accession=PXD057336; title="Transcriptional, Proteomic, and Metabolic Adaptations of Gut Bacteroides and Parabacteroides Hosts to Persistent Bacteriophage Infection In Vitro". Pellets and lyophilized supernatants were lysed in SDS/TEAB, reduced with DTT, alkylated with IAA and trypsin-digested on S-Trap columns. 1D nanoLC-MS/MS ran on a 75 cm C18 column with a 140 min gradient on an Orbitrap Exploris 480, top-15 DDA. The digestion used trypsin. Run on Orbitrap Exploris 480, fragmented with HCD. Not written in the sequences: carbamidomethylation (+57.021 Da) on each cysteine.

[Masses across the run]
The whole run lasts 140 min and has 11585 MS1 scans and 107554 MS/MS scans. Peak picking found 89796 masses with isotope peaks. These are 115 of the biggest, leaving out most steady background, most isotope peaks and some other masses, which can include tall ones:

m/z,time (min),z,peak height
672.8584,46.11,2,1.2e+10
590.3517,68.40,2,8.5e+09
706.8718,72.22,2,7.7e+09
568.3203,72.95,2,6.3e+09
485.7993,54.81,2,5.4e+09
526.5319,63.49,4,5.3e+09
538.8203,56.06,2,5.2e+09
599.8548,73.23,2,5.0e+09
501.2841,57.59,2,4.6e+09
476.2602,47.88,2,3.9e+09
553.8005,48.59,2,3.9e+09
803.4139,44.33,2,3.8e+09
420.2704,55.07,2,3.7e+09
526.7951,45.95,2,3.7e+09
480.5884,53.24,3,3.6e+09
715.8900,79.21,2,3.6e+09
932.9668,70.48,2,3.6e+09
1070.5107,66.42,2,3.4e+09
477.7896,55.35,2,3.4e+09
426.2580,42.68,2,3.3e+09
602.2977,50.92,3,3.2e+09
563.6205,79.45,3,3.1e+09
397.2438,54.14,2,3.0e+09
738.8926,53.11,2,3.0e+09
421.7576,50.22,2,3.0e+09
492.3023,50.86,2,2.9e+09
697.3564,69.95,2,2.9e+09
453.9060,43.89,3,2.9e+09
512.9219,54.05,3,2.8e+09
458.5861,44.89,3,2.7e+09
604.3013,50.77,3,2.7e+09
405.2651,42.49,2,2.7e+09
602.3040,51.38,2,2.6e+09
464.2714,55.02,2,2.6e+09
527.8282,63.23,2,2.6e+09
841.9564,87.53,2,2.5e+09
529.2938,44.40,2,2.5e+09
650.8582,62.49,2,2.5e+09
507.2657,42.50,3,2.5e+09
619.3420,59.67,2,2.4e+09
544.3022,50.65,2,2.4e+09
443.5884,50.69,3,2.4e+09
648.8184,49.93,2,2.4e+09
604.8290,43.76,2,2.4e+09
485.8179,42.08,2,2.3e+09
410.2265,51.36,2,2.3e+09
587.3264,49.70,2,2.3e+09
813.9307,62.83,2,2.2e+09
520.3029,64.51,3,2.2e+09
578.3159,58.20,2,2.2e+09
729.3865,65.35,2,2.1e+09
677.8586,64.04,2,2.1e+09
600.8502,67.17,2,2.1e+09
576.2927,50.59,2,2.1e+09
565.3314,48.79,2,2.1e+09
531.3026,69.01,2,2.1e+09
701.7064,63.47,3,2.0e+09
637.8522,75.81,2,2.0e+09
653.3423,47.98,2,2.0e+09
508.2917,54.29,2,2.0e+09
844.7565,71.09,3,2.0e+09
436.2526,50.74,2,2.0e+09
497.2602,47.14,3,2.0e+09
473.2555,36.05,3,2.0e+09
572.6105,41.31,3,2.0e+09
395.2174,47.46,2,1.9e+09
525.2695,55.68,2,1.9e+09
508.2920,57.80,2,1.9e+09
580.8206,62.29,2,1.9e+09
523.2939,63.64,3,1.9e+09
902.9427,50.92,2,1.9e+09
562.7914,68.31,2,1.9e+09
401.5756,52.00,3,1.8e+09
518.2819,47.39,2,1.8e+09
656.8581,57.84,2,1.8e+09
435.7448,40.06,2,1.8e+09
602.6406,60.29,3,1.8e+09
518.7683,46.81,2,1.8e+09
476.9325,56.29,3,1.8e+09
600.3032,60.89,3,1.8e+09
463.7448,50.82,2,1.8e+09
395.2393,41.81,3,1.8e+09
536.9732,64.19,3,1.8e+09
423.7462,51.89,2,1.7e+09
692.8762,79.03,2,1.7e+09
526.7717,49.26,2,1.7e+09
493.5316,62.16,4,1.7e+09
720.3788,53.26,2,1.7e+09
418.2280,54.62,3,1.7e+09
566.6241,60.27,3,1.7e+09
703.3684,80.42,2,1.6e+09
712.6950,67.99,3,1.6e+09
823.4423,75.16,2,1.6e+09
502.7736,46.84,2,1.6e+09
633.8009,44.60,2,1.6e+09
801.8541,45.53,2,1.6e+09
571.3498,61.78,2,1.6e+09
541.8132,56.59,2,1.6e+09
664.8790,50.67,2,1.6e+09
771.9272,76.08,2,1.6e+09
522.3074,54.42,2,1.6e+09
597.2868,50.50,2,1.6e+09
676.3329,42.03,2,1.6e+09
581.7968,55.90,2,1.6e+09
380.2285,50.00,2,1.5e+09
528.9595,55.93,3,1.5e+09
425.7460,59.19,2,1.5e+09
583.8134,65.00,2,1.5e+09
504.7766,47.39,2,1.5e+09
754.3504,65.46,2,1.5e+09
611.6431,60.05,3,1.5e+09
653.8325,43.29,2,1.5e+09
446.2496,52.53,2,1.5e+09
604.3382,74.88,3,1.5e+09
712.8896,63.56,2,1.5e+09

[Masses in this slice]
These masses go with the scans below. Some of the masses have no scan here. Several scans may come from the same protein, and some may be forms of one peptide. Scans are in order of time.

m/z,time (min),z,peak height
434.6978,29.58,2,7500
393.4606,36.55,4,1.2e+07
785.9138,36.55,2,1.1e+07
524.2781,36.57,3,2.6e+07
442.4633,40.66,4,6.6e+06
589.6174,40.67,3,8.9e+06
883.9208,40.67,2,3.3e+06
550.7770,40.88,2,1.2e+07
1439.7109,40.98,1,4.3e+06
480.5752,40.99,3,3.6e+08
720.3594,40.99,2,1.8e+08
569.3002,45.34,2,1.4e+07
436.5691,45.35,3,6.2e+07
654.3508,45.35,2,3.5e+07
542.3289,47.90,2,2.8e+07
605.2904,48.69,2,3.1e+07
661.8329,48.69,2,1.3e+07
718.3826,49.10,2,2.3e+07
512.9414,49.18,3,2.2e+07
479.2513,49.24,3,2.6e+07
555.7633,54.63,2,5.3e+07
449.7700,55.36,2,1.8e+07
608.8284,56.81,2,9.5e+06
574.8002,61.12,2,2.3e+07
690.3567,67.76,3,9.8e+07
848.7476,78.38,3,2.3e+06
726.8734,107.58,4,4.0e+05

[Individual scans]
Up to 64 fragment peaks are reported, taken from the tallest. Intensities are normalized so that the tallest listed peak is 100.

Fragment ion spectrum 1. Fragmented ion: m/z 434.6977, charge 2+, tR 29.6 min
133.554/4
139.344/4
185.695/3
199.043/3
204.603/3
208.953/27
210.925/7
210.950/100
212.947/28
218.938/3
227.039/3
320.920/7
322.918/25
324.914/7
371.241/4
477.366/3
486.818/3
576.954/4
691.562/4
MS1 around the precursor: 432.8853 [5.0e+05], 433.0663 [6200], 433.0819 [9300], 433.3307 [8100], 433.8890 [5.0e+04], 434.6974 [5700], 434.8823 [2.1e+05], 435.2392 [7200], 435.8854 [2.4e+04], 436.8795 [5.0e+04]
Assignment: unidentified

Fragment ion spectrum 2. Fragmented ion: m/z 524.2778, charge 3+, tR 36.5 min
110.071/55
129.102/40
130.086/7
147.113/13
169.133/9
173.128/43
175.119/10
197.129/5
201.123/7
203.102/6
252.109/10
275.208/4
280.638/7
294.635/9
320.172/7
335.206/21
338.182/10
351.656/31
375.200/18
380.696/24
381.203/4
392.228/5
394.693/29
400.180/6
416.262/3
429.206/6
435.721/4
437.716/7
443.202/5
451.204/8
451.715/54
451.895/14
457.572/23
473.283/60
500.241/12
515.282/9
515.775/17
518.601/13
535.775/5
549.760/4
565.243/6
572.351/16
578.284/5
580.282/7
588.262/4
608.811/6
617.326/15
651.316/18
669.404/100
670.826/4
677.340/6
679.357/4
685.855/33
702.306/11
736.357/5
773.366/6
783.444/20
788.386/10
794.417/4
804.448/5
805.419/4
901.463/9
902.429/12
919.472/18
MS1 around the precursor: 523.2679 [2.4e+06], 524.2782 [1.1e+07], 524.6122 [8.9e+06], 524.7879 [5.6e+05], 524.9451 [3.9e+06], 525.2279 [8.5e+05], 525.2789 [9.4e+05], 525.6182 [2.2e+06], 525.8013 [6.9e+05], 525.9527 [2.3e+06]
Assignment: SIHNQAHNPVGAVAR (prob. 99%)
Fragment matches: y7+ (669.404), y5+ (473.283), imm H (110.071), b8++ (451.715), a2+ (173.128), y13++ (685.855), b7++ (394.693), y13+++ (457.572), y7++ (335.206), y8+ (783.444), b6+ (651.316), y6+ (572.351), y12++ (617.326), precursor-NH3+++ (518.601), b8+ (902.429), b9++ (500.241), b7+ (788.386), b3+ (338.182), y1+ (175.119), int(HN) (252.109), int(PV-CO) (169.133), int(HNQA) (451.204), b3-H2O+ (320.172), b5+ (580.282), b2+ (201.123), y13-NH3++ (677.340), y12-NH3++ (608.811), b8-NH3++ (443.202), b11++ (578.284), y8++ (392.228), int(PV) (197.129), y4+ (416.262)

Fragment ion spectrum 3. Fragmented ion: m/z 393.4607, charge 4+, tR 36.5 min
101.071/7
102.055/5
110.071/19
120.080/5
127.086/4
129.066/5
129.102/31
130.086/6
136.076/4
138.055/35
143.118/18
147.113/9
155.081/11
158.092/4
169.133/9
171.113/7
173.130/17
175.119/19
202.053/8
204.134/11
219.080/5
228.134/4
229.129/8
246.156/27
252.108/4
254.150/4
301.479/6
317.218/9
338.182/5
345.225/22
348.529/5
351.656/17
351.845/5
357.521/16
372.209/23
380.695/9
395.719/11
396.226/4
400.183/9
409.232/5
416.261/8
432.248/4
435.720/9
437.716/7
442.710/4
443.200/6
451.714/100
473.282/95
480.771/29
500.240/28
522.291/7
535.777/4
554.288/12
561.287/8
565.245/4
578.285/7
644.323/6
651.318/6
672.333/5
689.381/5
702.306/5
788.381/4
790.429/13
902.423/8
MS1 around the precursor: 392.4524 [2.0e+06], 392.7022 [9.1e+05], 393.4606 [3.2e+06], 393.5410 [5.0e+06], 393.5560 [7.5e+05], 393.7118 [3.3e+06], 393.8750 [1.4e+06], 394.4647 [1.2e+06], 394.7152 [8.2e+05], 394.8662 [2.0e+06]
The same neutral mass as scan 2, at another charge and at about the same time. Shared peaks include that scan's b7+, b8+, b8++, b9++, b11++, y1+, y4+ and y5+.
Assignment: SIHNQAHNPVGAVAR (prob. 99%)
Fragment matches: b8++ (451.714), y5+ (473.282), b9++ (500.240), y2+ (246.156), y3+ (345.225), y1+ (175.119), imm H (110.071), int(AV-CO) (143.118), a2+ (173.130), y4+ (416.261), y2-NH3+ (229.129), b8+ (902.423), int(AV) (171.113), imm Q (101.071), b11++ (578.285), b8+++ (301.479), b8-NH3++ (443.200), b6+ (651.318), int(GA) (129.066), b3+ (338.182), y1-NH3+ (158.092), int(VGA) (228.134), int(HN) (252.108), b8-H2O++ (442.710), int(PVG) (254.150), b7+ (788.381)
Further peaks fit a co-eluting peptide: AM[Oxidation]GITKEDIGK [z=3] - y1+ (147.113), y2+ (204.134), b2+ (219.080), y3+ (317.218), y4+ (432.248), y5+ (561.287), y6+ (689.381), y7+ (790.429)

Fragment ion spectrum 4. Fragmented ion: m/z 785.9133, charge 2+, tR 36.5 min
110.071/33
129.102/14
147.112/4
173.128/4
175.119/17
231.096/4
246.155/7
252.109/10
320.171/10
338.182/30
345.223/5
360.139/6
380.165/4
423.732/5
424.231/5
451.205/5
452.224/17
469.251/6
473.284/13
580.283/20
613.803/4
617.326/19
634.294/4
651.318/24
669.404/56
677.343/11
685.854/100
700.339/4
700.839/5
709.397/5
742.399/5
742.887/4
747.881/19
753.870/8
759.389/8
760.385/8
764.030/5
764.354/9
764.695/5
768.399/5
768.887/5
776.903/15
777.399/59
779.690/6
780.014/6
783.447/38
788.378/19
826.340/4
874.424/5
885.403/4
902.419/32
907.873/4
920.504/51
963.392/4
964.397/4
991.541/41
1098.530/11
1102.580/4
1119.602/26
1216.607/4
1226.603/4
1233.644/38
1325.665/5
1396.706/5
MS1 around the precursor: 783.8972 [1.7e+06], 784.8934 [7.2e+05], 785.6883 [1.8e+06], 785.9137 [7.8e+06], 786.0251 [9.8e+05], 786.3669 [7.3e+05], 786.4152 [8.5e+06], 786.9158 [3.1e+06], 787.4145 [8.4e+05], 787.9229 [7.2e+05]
Same neutral mass as scan 2, at another charge and at about the same time. The peaks in common include that scan's b7+, b8+, y1+, y5+, y7+, y8+, y12++ and y13++.
Assignment: SIHNQAHNPVGAVAR (prob. 99%)
Fragment matches: y13++ (685.854), precursor-NH3++ (777.399), y7+ (669.404), y9+ (920.504), y10+ (991.541), y12+ (1233.644), y8+ (783.447), imm H (110.071), b8+ (902.419), b3+ (338.182), y11+ (1119.602), b6+ (651.318), b5+ (580.283), y12++ (617.326), b7+ (788.378), b4+ (452.224), y1+ (175.119), precursor-H2O++ (776.903), y5+ (473.284), y13-NH3++ (677.343), b3-H2O+ (320.171), int(HN) (252.109), a7+ (760.385), y2+ (246.155), y14++ (742.399), b14+ (1396.706), a4+ (424.231), a8+ (874.424), y3+ (345.223), int(HNQA) (451.205), b13+ (1325.665), b6-NH3+ (634.294), b12+ (1226.603), y12-NH3+ (1216.607), int(HNQ) (380.165), a2+ (173.128), b8-NH3+ (885.403), y11-NH3+ (1102.580), b12++ (613.803)

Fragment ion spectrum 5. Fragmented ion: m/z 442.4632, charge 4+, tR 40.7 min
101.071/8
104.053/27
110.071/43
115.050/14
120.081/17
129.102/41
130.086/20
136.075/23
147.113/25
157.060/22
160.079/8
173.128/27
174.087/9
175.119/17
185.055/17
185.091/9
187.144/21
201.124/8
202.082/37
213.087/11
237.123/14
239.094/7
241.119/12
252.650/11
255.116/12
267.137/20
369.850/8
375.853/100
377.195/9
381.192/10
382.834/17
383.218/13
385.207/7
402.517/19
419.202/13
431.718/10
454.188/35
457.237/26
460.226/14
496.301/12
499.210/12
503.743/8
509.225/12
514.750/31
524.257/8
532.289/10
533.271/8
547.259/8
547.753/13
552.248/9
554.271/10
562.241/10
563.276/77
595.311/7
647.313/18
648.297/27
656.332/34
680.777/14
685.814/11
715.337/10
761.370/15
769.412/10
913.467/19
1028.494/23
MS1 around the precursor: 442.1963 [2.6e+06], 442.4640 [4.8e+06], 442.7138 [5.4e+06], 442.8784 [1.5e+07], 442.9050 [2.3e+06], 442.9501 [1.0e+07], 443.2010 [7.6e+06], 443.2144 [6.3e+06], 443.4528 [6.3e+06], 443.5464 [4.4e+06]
Assignment: FRDLDNSGTIDDKDR (prob. 99%)
Fragment matches: y5+ (648.297), y4++ (267.137), b5+ (647.313), imm F (120.081), y1+ (175.119), b6+ (761.370), y8++ (460.226), b3+ (419.202), b4+ (532.289), y6++ (381.192), y7++ (431.718), y10-NH3++ (552.248), b9++ (503.743), y4+ (533.271)
Further peaks fit a co-eluting peptide: SNPDGSICLHAR [z=3] - b2+ (202.082), y3+ (383.218), y4+ (496.301), y5+ (656.332), y6+ (769.412), y8+ (913.467), y9+ (1028.494)

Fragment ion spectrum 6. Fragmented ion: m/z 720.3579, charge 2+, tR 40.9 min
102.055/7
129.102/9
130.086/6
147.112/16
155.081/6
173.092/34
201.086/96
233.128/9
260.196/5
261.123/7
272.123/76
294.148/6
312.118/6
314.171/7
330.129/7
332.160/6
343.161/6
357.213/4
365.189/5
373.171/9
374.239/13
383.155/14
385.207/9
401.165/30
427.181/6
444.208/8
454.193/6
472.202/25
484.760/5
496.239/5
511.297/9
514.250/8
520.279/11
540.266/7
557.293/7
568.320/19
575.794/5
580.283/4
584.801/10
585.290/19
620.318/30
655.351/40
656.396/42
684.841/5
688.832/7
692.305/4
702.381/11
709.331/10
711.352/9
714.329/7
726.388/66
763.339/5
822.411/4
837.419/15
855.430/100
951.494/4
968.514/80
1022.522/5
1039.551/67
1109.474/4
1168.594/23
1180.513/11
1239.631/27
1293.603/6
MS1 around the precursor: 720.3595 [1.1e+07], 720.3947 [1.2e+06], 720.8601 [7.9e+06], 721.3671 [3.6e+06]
Assignment: AEAEALEASGHNLK (prob. 99%)
Fragment matches: y8+ (855.430), b2+ (201.086), y9+ (968.514), b3+ (272.123), y10+ (1039.551), y7+ (726.388), y6+ (655.351), a2+ (173.092), b4+ (401.165), y12++ (620.318), y12+ (1239.631), b5+ (472.202), y11+ (1168.594), b6+ (585.290), y5+ (568.320), y1+ (147.112), y8-H2O+ (837.419), b4-H2O+ (383.155), y3+ (374.239), y10++ (520.279), b12+ (1180.513), y11++ (584.801), int(AEAL) (385.207), a4+ (373.171), precursor-H2O++ (711.352), y1-H2O+ (129.102), y4+ (511.297), a5+ (444.208), b7+ (714.329), a6+ (557.293), int(EAE) (330.129), int(EAL) (314.171), imm E (102.055), b5-H2O+ (454.193), y1-NH3+ (130.086), b13+ (1293.603), int(EAE-H2O) (312.118), y13++ (684.841), y9++ (484.760), y2+ (260.196), y11-H2O++ (575.794), y10-NH3+ (1022.522), y9-NH3+ (951.494), y3-NH3+ (357.213)

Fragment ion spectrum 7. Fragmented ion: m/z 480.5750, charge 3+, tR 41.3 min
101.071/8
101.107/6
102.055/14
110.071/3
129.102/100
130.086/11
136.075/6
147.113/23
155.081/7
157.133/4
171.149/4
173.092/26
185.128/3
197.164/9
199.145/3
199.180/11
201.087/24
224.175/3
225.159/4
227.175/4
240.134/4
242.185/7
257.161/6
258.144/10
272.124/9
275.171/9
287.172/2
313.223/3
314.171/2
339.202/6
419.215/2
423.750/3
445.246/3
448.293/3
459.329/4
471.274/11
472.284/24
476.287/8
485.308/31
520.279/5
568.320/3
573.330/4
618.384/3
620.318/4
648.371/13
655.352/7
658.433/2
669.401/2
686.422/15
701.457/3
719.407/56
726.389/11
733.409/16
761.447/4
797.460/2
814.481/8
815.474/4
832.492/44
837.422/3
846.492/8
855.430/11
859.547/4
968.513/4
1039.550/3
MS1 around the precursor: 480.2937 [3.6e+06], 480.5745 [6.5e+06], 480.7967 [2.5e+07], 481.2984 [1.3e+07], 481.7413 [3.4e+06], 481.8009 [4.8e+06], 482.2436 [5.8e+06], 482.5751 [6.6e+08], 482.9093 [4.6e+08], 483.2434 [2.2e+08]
The same neutral mass as scan 6, in a different charge state and at about the same time. Shared peaks include scan 6's y5+, y6+, y7+, y8+, y9+, y10+, y10++ and y12++.
Assignment: AEAEALEASGHNLK (prob. 99%)
Fragment matches: y1-H2O+ (129.102), a2+ (173.092), b2+ (201.087), y1+ (147.113), imm E (102.055), y8+ (855.430), y1-NH3+ (130.086), y7+ (726.389), b3+ (272.124), y6+ (655.352), imm K (101.107), y10++ (520.279), y12++ (620.318), y9+ (968.513), imm H (110.071), y5+ (568.320), y10+ (1039.550), y8-H2O+ (837.422), int(EAL) (314.171), y8-H2O++ (419.215)
Further peaks fit a co-eluting peptide: KLAYPIQK [z=2] - b2+ (242.185), y2+ (275.171), b3+ (313.223), b4+ (476.287), y4+ (485.308), y5+ (648.371), b6+ (686.422), y6+ (719.407), b7+ (814.481), y7+ (832.492)

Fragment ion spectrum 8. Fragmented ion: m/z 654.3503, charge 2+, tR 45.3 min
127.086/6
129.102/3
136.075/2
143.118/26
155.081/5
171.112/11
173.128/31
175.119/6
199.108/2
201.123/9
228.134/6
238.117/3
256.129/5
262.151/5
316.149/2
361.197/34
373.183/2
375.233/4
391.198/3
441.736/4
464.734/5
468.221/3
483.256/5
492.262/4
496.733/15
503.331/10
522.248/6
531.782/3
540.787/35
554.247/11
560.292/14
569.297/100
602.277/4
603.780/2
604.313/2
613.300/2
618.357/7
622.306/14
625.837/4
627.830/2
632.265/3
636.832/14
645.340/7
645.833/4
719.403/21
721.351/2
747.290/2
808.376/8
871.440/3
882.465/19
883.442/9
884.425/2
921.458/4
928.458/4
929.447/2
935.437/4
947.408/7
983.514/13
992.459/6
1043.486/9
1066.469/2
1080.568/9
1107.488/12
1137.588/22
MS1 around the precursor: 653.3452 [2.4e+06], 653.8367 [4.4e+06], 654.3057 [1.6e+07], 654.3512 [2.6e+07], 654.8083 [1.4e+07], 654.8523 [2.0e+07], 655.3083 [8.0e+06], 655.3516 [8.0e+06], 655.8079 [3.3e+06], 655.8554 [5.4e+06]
Assignment: GIGPTYTDKISR (prob. 99%)
Fragment matches: y10++ (569.297), y9++ (540.787), int(IS-CO) (173.128), a2+ (143.118), y10+ (1137.588), y6+ (719.403), y7+ (882.465), y10-H2O++ (560.292), y8+ (983.514), b2+ (171.112), y4+ (503.331), y9+ (1080.568), int(IS) (201.123), precursor-H2O++ (645.340), y5+ (618.357), int(GP-CO) (127.086), y1+ (175.119), b3+ (228.134), int(GPT) (256.129), y8-H2O++ (483.256), int(GP) (155.081), y2+ (262.151), y11++ (625.837), precursor-NH3++ (645.833), y7++ (441.736), y8++ (492.262), y3+ (375.233), int(GPT-H2O) (238.117), y9-H2O++ (531.782), imm Y (136.075), int(PT) (199.108)

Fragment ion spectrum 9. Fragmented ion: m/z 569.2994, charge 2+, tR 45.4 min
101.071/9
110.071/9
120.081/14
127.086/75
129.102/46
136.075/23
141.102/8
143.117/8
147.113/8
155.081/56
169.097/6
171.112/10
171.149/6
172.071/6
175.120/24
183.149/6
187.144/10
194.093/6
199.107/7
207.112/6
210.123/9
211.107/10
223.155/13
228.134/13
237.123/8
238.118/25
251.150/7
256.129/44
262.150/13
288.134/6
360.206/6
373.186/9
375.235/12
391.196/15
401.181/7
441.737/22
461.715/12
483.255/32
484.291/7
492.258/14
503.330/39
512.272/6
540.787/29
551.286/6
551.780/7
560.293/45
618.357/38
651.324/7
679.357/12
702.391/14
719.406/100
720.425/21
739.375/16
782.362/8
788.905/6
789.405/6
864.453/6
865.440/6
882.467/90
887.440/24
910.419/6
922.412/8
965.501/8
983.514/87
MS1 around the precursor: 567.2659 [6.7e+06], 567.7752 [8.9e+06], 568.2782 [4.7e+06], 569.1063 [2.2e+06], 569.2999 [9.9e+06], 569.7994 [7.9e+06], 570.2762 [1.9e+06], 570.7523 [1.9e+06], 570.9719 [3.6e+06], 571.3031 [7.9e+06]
Relative to scan 8, the neutral mass is about 170.10 Da lighter. The two peak together, so the shorter may have broken off the longer in the ion source. Recurring here: scan 8's y4+, y5+, y6+, y7+, y7++, y8+, y8++ and y9++.
Assignment: GPTYTDKISR (prob. 99%)
Fragment matches: y6+ (719.406), y7+ (882.467), y8+ (983.514), a2+ (127.086), b2+ (155.081), precursor-H2O++ (560.293), b3+ (256.129), y4+ (503.330), y5+ (618.357), y8-H2O++ (483.255), y9++ (540.787), b3-H2O+ (238.118), y1+ (175.120), imm Y (136.075), y7++ (441.737), y8++ (492.258), y2+ (262.150), a3+ (228.134), y3+ (375.235), int(PT-CO) (171.112), y8-H2O+ (965.501), b4-H2O+ (401.181), int(PT) (199.107), y7-H2O+ (864.453), y7-NH3+ (865.440), y6++ (360.206)

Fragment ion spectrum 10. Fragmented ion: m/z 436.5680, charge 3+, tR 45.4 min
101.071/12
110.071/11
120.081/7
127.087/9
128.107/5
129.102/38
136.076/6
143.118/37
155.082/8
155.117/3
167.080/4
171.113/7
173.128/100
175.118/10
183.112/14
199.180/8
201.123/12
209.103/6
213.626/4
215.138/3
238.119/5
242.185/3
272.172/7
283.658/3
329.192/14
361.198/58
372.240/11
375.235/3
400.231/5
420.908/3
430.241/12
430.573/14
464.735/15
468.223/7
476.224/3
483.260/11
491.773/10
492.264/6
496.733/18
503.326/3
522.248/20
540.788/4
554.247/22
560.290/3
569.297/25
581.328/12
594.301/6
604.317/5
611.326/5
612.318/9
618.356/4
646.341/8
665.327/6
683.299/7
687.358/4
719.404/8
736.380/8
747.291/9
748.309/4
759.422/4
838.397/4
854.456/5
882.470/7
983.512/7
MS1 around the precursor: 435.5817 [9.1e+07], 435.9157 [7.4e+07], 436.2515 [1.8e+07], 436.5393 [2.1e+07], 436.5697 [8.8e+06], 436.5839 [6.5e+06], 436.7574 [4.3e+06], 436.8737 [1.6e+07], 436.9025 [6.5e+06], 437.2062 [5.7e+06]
Same neutral mass as scan 8, at another charge and at about the same time. Shared peaks include that scan's y4+, y5+, y6+, y7+, y8+, y8++, y9++ and y10++.
Assignment: GIGPTYTDKISR (prob. 99%)
Fragment matches: a2+ (143.118), y10++ (569.297), precursor-H2O+++ (430.573), y8-H2O++ (483.260), y1+ (175.118), y6+ (719.404), y7+ (882.470), b2+ (171.113), y8+ (983.512), y8++ (492.264), imm Y (136.076), y5+ (618.356), y9++ (540.788), y4+ (503.326), y3+ (375.235), y10-H2O++ (560.290)

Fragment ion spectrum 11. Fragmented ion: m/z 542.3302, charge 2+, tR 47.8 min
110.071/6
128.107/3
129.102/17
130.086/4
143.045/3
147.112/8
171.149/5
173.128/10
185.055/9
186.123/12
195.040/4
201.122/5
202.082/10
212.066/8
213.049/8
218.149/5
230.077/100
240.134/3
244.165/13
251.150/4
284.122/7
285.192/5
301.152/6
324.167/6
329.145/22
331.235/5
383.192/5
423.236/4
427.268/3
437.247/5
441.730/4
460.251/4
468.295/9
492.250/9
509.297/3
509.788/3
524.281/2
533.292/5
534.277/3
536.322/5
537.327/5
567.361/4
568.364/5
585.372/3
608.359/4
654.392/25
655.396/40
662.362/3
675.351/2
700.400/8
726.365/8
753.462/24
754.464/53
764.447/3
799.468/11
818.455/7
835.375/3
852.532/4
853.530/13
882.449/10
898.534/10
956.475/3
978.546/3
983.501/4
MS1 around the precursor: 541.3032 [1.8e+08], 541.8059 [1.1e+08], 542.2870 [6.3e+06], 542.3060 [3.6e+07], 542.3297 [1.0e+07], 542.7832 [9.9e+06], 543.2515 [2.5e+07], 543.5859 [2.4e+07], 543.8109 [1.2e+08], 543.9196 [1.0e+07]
Assignment: GKVVDVLTPR (prob. 90%)
Fragment matches: b2+ (186.123), y7+ (799.468), y8+ (898.534), y4-H2O+ (468.295), y6+ (700.400), b3+ (285.192), y5-H2O+ (567.361), y5+ (585.372)
Further peaks fit a co-eluting peptide: DNVVSVHLAK [z=2] - y1+ (147.112), y2+ (218.149), b2+ (230.077), b3+ (329.145), y3+ (331.235), y6+ (654.392), y7+ (753.462), y8+ (852.532)

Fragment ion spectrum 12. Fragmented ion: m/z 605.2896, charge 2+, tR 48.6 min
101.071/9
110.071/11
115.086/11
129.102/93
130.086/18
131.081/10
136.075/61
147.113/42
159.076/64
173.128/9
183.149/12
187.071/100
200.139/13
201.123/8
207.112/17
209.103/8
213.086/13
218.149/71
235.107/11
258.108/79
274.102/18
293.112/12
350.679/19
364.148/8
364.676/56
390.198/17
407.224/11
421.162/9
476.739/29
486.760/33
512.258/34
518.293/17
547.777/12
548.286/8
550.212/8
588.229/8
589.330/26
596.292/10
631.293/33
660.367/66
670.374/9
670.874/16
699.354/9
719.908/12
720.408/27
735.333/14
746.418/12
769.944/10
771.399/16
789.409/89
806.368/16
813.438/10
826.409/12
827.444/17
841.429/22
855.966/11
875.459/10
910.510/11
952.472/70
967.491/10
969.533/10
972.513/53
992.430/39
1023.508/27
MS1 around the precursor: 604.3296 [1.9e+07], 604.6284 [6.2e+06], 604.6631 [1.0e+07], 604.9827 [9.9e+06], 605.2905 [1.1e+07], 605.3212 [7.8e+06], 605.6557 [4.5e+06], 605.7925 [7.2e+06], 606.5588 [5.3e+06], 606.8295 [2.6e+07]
Assignment: DAAYEAAKGDAK (prob. 99%)
Fragment matches: b2+ (187.071), y1-H2O+ (129.102), y8+ (789.409), b3+ (258.108), y2+ (218.149), y9+ (952.472), y7+ (660.367), a2+ (159.076), imm Y (136.075), y1+ (147.113), b10+ (992.430), y10++ (512.258), y9++ (476.739), y10+ (1023.508), y6+ (589.330), y1-NH3+ (130.086), int(AY-CO) (207.112), y5+ (518.293), y4+ (390.198), y8-H2O+ (771.399), y2-H2O+ (200.139), y11++ (547.777), int(YE) (293.112), int(AY) (235.107), int(AYE) (364.148), y2-NH3+ (201.123), b5+ (550.212)

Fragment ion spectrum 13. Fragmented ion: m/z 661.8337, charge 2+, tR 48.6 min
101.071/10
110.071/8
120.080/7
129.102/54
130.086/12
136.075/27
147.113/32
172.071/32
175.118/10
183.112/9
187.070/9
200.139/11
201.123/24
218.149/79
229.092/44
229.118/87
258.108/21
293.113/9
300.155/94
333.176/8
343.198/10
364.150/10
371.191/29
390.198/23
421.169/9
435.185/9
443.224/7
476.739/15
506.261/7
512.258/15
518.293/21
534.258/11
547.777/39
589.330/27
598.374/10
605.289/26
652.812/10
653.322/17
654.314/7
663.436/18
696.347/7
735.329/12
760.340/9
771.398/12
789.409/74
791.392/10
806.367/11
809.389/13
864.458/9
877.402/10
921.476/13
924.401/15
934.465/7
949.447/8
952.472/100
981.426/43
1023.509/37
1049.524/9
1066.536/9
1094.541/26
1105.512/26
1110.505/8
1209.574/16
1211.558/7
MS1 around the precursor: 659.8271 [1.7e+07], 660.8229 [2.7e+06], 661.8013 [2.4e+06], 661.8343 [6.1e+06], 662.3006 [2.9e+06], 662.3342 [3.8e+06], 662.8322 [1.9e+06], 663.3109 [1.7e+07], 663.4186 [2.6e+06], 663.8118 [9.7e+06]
Against scan 12, this peptide measures about 113.09 Da heavier. The two peak together, so the shorter may have broken off the longer in the ion source. Shared peaks include that scan's y5+, y6+, y8+, y9+, y9++, y10+, y10++ and y11++. Shifted by that mass: that scan's b2+ to 300.155 (b3+ here), b3+ to 371.191 (b4+ here), b10+ to 1105.512 (b11+ here).
Assignment: LDAAYEAAKGDAK (prob. 99%)
Fragment matches: y9+ (952.472), b3+ (300.155), b2+ (229.118), y2+ (218.149), y8+ (789.409), y1-H2O+ (129.102), y11++ (547.777), y10+ (1023.509), y1+ (147.113), b4+ (371.191), imm Y (136.075), y6+ (589.330), y12++ (605.289), y11+ (1094.541), b11+ (1105.512), a2+ (201.123), y4+ (390.198), int(DAA) (258.108), y5+ (518.293), precursor-NH3++ (653.322), y12+ (1209.574), y9++ (476.739), y10++ (512.258), y8-H2O+ (771.398), y1-NH3+ (130.086), y2-H2O+ (200.139), b5+ (534.258), a4+ (343.198), int(AYE) (364.150), int(YE) (293.113), int(DA) (187.070), int(AAYE) (435.185), int(DAAY) (421.169), y3+ (333.176), a5+ (506.261), y9-H2O+ (934.465)

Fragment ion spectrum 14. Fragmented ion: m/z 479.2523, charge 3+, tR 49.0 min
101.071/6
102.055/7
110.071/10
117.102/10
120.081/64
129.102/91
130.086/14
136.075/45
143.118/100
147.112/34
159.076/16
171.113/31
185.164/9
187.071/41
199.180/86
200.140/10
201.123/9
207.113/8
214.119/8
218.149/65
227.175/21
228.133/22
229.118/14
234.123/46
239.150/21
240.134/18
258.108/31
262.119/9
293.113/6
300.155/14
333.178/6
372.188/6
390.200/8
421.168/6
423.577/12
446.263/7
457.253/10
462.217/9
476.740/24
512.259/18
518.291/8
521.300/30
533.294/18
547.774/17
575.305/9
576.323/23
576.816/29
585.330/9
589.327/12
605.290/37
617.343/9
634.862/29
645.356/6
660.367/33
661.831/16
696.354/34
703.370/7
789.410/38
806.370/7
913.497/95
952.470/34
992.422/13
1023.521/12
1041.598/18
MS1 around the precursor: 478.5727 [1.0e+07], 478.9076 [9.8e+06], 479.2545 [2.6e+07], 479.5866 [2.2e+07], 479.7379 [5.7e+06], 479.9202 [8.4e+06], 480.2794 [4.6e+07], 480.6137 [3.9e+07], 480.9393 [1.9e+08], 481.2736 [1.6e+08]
Compared with scan 13, this peptide measures about 113.08 Da heavier. Recurring here: that scan's y5+, y6+, y8+, y9+, y9++, y10++, y11++ and y12++.
Assignment: ILDAAYEAAKGDAK (prob. 99%)
Fragment matches: y1-H2O+ (129.102), a2+ (199.180), y2+ (218.149), imm Y (136.075), y8+ (789.410), y12++ (605.290), y9+ (952.470), y1+ (147.112), y7+ (660.367), int(DAA) (258.108), y9++ (476.740), b2+ (227.175), y10++ (512.259), y11++ (547.774), y13++ (661.831), y1-NH3+ (130.086), int(LDA) (300.155), y6+ (589.327), y2-H2O+ (200.140), y2-NH3+ (201.123), y5+ (518.291), y4+ (390.200), imm E (102.055), y3+ (333.178), y4-H2O+ (372.188), int(DAAY) (421.168)

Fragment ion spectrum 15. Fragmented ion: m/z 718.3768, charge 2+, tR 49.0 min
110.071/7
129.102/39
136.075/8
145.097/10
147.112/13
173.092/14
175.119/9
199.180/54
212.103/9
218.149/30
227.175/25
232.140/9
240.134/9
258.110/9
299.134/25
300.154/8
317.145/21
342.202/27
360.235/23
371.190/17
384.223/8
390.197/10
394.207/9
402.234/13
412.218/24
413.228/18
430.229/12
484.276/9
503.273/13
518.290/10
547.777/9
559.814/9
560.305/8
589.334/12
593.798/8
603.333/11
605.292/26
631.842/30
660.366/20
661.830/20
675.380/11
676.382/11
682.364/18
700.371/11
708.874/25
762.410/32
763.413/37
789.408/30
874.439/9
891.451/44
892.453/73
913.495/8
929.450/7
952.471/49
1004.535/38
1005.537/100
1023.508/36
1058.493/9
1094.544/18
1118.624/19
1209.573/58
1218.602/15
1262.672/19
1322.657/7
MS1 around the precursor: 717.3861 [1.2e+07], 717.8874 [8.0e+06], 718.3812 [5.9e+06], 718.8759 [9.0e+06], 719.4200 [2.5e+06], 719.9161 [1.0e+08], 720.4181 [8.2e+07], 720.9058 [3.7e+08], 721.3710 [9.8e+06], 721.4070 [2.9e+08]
The same neutral mass as scan 14, in a different charge state and at about the same time. Recurring here: that scan's y5+, y6+, y7+, y8+, y9+, y11++, y12++ and y13++.
Assignment: ILDAAYEAAKGDAK (prob. 99%)
Fragment matches: y12+ (1209.573), a2+ (199.180), y9+ (952.471), y1-H2O+ (129.102), y10+ (1023.508), y8+ (789.408), y2+ (218.149), b3+ (342.202), y12++ (605.292), b2+ (227.175), y13++ (661.830), y7+ (660.366), y11+ (1094.544), int(LDAA) (371.190), b12+ (1218.602), y1+ (147.112), y6+ (589.334), y5+ (518.290), y4+ (390.197), y11++ (547.777), int(DAA) (258.110), b5+ (484.276), imm Y (136.075), int(LDA) (300.154), y13+ (1322.657)

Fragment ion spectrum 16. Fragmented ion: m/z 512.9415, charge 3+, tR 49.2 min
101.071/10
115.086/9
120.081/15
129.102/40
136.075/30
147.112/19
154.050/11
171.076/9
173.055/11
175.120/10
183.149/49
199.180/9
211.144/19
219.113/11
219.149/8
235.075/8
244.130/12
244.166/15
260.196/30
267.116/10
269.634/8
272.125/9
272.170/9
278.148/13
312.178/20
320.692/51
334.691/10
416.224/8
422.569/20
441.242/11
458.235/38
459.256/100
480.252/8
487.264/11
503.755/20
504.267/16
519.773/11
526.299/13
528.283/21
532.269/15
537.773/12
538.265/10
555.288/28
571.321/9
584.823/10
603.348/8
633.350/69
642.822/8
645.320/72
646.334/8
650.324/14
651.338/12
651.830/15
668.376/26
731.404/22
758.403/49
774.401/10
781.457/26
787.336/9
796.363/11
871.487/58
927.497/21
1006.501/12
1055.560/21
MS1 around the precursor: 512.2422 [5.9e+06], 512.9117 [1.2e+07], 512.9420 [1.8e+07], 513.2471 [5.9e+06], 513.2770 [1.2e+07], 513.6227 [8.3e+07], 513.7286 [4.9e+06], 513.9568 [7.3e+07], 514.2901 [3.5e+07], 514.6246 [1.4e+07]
Assignment: DGVPIQGNARPGDLK (prob. 99%)
Fragment matches: y12++ (633.350), y1-H2O+ (129.102), y2+ (260.196), y6-NH3+ (668.376), y9+ (927.497), y10+ (1055.560), y10++ (528.283), y12+++ (422.569), y1+ (147.112), a3+ (244.130), b2+ (173.055), y10-NH3++ (519.773), y6-NH3++ (334.691), imm Q (101.071), y11++ (584.823), b3+ (272.125)
Further peaks fit a co-eluting peptide: HFDGTTGAVYASPGR [z=3] - y1+ (175.120), y4+ (416.224), y5+ (487.264), y6+ (650.324), b8+ (787.336)

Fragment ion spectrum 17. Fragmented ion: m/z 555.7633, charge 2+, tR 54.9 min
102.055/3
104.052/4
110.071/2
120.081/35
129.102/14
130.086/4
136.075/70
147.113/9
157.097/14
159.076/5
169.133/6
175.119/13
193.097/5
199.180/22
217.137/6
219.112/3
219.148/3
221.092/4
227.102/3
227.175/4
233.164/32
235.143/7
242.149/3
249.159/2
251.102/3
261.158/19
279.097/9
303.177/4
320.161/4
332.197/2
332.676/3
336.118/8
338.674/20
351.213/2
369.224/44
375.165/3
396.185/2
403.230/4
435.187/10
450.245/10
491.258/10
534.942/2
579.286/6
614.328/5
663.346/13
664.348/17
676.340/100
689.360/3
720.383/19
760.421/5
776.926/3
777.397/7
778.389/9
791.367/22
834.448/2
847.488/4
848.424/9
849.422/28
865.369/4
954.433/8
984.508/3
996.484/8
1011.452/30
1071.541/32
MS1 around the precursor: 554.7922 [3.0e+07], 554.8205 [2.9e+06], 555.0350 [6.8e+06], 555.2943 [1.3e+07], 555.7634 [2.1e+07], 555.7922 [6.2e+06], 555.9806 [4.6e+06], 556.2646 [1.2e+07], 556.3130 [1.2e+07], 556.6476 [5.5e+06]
Assignment: VGYDPEFGAR (prob. 90%)
Fragment matches: y6+ (676.340), imm Y (136.075), imm F (120.081), y9+ (1011.452), y7+ (791.367), y6++ (338.674), b2+ (157.097), a2+ (129.102), y1+ (175.119), y4+ (450.245), b4+ (435.187), int(YD) (279.097), y8+ (954.433), int(GYD) (336.118), y5+ (579.286), int(GY-CO) (193.097), b3+ (320.161), y3+ (303.177), int(GY) (221.092), b8+ (865.369), int(YD-CO) (251.102), imm E (102.055), int(PE) (227.102), y7++ (396.185)
Further peaks fit a co-eluting peptide: LFANPYNAAK [z=2] - y1+ (147.113), b2+ (261.158), b3+ (332.197), y4+ (403.230), y6+ (663.346), y8+ (848.424)

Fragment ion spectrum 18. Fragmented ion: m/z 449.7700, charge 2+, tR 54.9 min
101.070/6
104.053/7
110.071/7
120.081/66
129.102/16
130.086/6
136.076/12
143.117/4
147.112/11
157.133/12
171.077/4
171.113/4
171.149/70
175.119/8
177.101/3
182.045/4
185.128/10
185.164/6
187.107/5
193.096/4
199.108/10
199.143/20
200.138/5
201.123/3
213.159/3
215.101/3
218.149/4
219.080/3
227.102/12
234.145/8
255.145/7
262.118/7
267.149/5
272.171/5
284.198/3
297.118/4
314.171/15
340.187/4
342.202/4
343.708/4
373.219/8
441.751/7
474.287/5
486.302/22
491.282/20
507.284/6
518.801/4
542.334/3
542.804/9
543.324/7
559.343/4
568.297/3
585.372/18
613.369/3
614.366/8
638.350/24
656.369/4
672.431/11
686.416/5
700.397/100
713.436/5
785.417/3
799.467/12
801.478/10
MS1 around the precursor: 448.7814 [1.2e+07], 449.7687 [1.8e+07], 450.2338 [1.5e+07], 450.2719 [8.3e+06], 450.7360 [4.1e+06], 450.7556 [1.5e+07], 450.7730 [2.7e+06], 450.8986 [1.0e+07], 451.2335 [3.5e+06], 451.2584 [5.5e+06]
Against scan 11, this peptide measures about 185.12 Da lighter. The peaks in common include scan 11's y5+, y6+ and y7+.
Assignment: VVDVLTPR (prob. 99%)
Fragment matches: y6+ (700.397), a2+ (171.149), y4+ (486.302), b2+ (199.143), y5+ (585.372), b3+ (314.171), y7+ (799.467), int(TP) (199.108), y1+ (175.119), y3+ (373.219), y2-NH3+ (255.145), int(VL-CO) (185.164), int(VD-CO) (187.107), y2+ (272.171), int(TP-CO) (171.113), int(VL) (213.159), int(VD) (215.101)
Further peaks fit a co-eluting peptide: GGFFGTVSK [z=2] - y1+ (147.112), y2+ (234.145), b3+ (262.118), y5+ (491.282), y6+ (638.350), y7+ (785.417)

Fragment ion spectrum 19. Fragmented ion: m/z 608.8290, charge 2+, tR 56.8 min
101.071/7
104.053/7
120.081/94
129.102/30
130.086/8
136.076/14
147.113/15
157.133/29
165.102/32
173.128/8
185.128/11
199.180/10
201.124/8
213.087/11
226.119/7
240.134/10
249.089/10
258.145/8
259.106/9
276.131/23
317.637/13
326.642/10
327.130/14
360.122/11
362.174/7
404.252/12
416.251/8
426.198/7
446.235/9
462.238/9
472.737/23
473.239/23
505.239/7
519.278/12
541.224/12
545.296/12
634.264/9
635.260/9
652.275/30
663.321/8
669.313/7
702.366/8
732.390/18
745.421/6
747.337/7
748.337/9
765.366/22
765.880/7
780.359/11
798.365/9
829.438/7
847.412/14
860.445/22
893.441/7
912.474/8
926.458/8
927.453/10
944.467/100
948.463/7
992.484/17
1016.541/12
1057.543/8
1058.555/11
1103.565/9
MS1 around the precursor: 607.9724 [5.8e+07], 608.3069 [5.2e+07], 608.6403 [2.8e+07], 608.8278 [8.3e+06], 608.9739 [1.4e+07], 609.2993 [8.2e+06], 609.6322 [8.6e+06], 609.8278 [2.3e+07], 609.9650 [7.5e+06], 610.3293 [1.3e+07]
Assignment: LSGVDLNGNLSK (prob. 90%)
Fragment matches: y1-H2O+ (129.102), y8+ (860.445), y1+ (147.113), y10+ (1016.541), b3-H2O+ (240.134), y11+ (1103.565), a2+ (173.128), y1-NH3+ (130.086), b3+ (258.145), b2+ (201.124), y7+ (745.421)
Further peaks fit a co-eluting peptide: FQQTM[Oxidation]ILPDNVDKEK [z=3] - y3+ (404.252), b4+ (505.239), y4+ (519.278), b5+ (652.275), y6+ (732.390), b6+ (765.366), y7+ (847.412), y8+ (944.467)

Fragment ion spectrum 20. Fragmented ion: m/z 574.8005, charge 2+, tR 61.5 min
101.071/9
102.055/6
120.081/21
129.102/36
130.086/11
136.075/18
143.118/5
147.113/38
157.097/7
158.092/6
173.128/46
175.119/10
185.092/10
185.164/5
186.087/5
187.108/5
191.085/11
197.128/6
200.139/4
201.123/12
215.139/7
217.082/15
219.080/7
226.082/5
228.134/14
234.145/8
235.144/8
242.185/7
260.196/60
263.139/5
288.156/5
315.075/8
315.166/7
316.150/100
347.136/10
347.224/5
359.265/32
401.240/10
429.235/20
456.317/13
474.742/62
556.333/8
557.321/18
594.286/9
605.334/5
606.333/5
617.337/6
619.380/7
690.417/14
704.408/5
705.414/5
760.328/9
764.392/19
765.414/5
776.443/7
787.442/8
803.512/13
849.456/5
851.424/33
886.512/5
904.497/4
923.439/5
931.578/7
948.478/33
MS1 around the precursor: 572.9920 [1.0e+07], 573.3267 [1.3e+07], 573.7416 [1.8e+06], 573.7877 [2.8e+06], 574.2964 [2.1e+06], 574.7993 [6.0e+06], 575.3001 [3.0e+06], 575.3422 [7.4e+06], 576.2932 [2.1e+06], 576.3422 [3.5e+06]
Assignment: SIPSGIFQGDK (prob. 99%)
Fragment matches: y9++ (474.742), a2+ (173.128), y1+ (147.113), y1-H2O+ (129.102), y8+ (851.424), y9+ (948.478), imm F (120.081), y7+ (764.392), b2+ (201.123), y1-NH3+ (130.086), imm Q (101.071), y5+ (594.286)
Further peaks fit a co-eluting peptide: M[Oxidation]AQIAYPVIK [z=2] - b2+ (219.080), y2+ (260.196), b3+ (347.136), y3+ (359.265), y4+ (456.317), y5+ (619.380), y6+ (690.417)

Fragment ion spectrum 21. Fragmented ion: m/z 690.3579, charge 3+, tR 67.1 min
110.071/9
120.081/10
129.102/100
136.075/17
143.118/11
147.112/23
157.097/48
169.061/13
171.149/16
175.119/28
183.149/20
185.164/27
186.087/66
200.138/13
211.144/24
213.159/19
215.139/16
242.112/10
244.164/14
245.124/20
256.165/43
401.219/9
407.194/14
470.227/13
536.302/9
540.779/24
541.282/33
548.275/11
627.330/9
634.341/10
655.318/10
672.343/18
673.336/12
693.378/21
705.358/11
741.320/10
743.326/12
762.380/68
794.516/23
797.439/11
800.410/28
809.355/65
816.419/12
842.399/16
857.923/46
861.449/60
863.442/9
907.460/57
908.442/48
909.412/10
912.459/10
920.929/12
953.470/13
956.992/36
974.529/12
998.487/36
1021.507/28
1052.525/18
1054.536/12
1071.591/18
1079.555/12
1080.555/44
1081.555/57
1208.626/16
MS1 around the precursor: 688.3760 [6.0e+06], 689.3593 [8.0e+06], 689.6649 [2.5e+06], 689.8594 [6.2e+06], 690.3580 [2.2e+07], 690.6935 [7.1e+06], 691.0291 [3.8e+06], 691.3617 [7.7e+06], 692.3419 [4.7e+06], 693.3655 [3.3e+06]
Assignment: GVVVDERNEPIVGANIMEK (prob. 99%)
Fragment matches: a2+ (129.102), y7+ (762.380), int(AN) (186.087), y8+ (861.449), y16++ (907.460), b2+ (157.097), y15++ (857.923), b3+ (256.165), b9+ (998.487), y17++ (956.992), y14++ (800.410), int(IV-CO) (185.164), int(PI) (211.144), y1+ (147.112), int(PI-CO) (183.149), int(IV) (213.159), y10+ (1071.591), b11+ (1208.626), y3+ (407.194), b18-NH3++ (953.470), y9+ (974.529), b10++ (548.275), y6+ (705.358), y10++ (536.302)

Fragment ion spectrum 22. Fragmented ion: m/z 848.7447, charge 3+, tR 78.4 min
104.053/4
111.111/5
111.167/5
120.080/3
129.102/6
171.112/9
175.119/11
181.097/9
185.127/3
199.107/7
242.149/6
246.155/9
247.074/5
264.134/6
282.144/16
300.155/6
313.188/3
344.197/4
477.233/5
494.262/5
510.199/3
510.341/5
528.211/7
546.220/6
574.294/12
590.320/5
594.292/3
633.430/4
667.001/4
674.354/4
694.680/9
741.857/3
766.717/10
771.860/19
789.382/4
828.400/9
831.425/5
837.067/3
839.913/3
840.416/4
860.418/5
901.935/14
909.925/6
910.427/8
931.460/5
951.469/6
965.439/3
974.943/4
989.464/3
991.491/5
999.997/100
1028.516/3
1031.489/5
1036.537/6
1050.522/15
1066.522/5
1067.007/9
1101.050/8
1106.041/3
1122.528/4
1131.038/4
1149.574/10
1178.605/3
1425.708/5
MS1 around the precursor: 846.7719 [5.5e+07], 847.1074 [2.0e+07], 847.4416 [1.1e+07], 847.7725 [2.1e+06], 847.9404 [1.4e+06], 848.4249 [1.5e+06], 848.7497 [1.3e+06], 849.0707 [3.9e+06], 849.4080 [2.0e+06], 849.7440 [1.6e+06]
Assignment: MDPTTPVFIPEEERVNDGINDR (prob. 90%)
Fragment matches: y17++ (999.997), y13++ (771.860), int(PTT-H2O) (282.144), y18++ (1050.522), y15++ (901.935), y5+ (574.294), y1+ (175.119), y20++ (1149.574), y20+++ (766.717), int(PT-H2O) (181.097), y14++ (828.400), y19++ (1101.050), b5-H2O+ (528.211), int(PT) (199.107), int(PTT) (300.155), y16++ (951.469), b5+ (546.220), y17-NH3++ (991.491), b2+ (247.074), imm M (104.053), int(PVF) (344.197), imm F (120.080), y10++ (594.292)
Further peaks fit a co-eluting peptide: VALQAIEPIKQACMEADNASLNR [z=3] - b2+ (171.112), y6+ (674.354), y7+ (789.382), y8+ (860.418), y9+ (989.464)

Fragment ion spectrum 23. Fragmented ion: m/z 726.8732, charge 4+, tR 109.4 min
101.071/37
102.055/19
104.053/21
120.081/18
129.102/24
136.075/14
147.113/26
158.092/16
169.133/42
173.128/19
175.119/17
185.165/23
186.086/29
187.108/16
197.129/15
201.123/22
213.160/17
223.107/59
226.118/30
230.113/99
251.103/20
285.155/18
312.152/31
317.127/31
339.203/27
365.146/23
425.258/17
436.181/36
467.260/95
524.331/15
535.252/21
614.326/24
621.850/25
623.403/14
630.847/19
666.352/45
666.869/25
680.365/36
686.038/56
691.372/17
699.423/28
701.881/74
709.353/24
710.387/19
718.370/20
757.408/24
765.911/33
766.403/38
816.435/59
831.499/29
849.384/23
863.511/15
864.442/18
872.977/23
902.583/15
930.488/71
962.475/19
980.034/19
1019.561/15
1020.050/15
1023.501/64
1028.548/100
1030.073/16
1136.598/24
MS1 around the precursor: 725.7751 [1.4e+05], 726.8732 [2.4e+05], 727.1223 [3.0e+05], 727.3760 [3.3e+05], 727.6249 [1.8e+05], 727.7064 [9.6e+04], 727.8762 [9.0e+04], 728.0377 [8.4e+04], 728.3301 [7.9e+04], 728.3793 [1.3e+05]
Assignment: no reliable match

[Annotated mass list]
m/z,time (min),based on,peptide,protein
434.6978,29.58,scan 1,not assigned,-
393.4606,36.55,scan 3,SIHNQAHNPVGAVAR,TonB-dependent receptor (A0AAQ0LLX3)
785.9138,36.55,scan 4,SIHNQAHNPVGAVAR,TonB-dependent receptor (A0AAQ0LLX3)
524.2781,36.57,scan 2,SIHNQAHNPVGAVAR,TonB-dependent receptor (A0AAQ0LLX3)
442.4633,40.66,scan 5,FRDLDNSGTIDDKDR,TonB-dependent receptor (A0AAQ0LLX3)
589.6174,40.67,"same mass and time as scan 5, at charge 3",FRDLDNSGTIDDKDR,TonB-dependent receptor (A0AAQ0LLX3)
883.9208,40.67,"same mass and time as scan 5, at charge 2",FRDLDNSGTIDDKDR,TonB-dependent receptor (A0AAQ0LLX3)
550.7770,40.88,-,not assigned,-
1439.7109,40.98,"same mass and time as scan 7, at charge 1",AEAEALEASGHNLK,purA
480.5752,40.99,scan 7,AEAEALEASGHNLK,purA
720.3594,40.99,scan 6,AEAEALEASGHNLK,purA
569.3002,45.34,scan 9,GPTYTDKISR,purA
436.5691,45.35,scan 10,GIGPTYTDKISR,purA
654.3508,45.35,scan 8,GIGPTYTDKISR,purA
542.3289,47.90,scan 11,GKVVDVLTPR,purA
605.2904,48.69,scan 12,DAAYEAAKGDAK,purA
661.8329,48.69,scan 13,LDAAYEAAKGDAK,purA
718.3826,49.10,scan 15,ILDAAYEAAKGDAK,purA
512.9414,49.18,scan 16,DGVPIQGNARPGDLK,TonB-dependent receptor (A0AAQ0LLX3)
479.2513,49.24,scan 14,ILDAAYEAAKGDAK,purA
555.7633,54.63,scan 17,VGYDPEFGAR,clpB
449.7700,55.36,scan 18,VVDVLTPR,purA
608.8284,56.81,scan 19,LSGVDLNGNLSK,TonB-dependent receptor (A0AAQ0LLX3)
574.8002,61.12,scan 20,SIPSGIFQGDK,purA
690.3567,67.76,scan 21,GVVVDERNEPIVGANIMEK,TonB-dependent receptor (A0AAQ0LLX3)
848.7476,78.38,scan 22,MDPTTPVFIPEEERVNDGINDR,TonB-dependent receptor (A0AAQ0LLX3)
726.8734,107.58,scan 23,not assigned,-

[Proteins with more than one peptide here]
- Scans 2, 3, 4, 5, 16, 19, 21 and 22: 6 peptides of TonB-dependent receptor (DWX27_13970, A0AAQ0LLX3, Bacteroides intestinalis). These scans cover residues 61-79, 409-430, 440-454, 848-877 and 953-964 of its 1047 residues.
- Scans 6, 7, 8, 9, 10, 11, 12, 13, 14, 15, 18 and 20: 9 peptides of Adenylosuccinate synthetase (purA, A0A139LUE7, Bacteroides intestinalis). These scans cover residues 17-26, 54-64, 81-94, 112-125 and 132-143 of its 423 residues.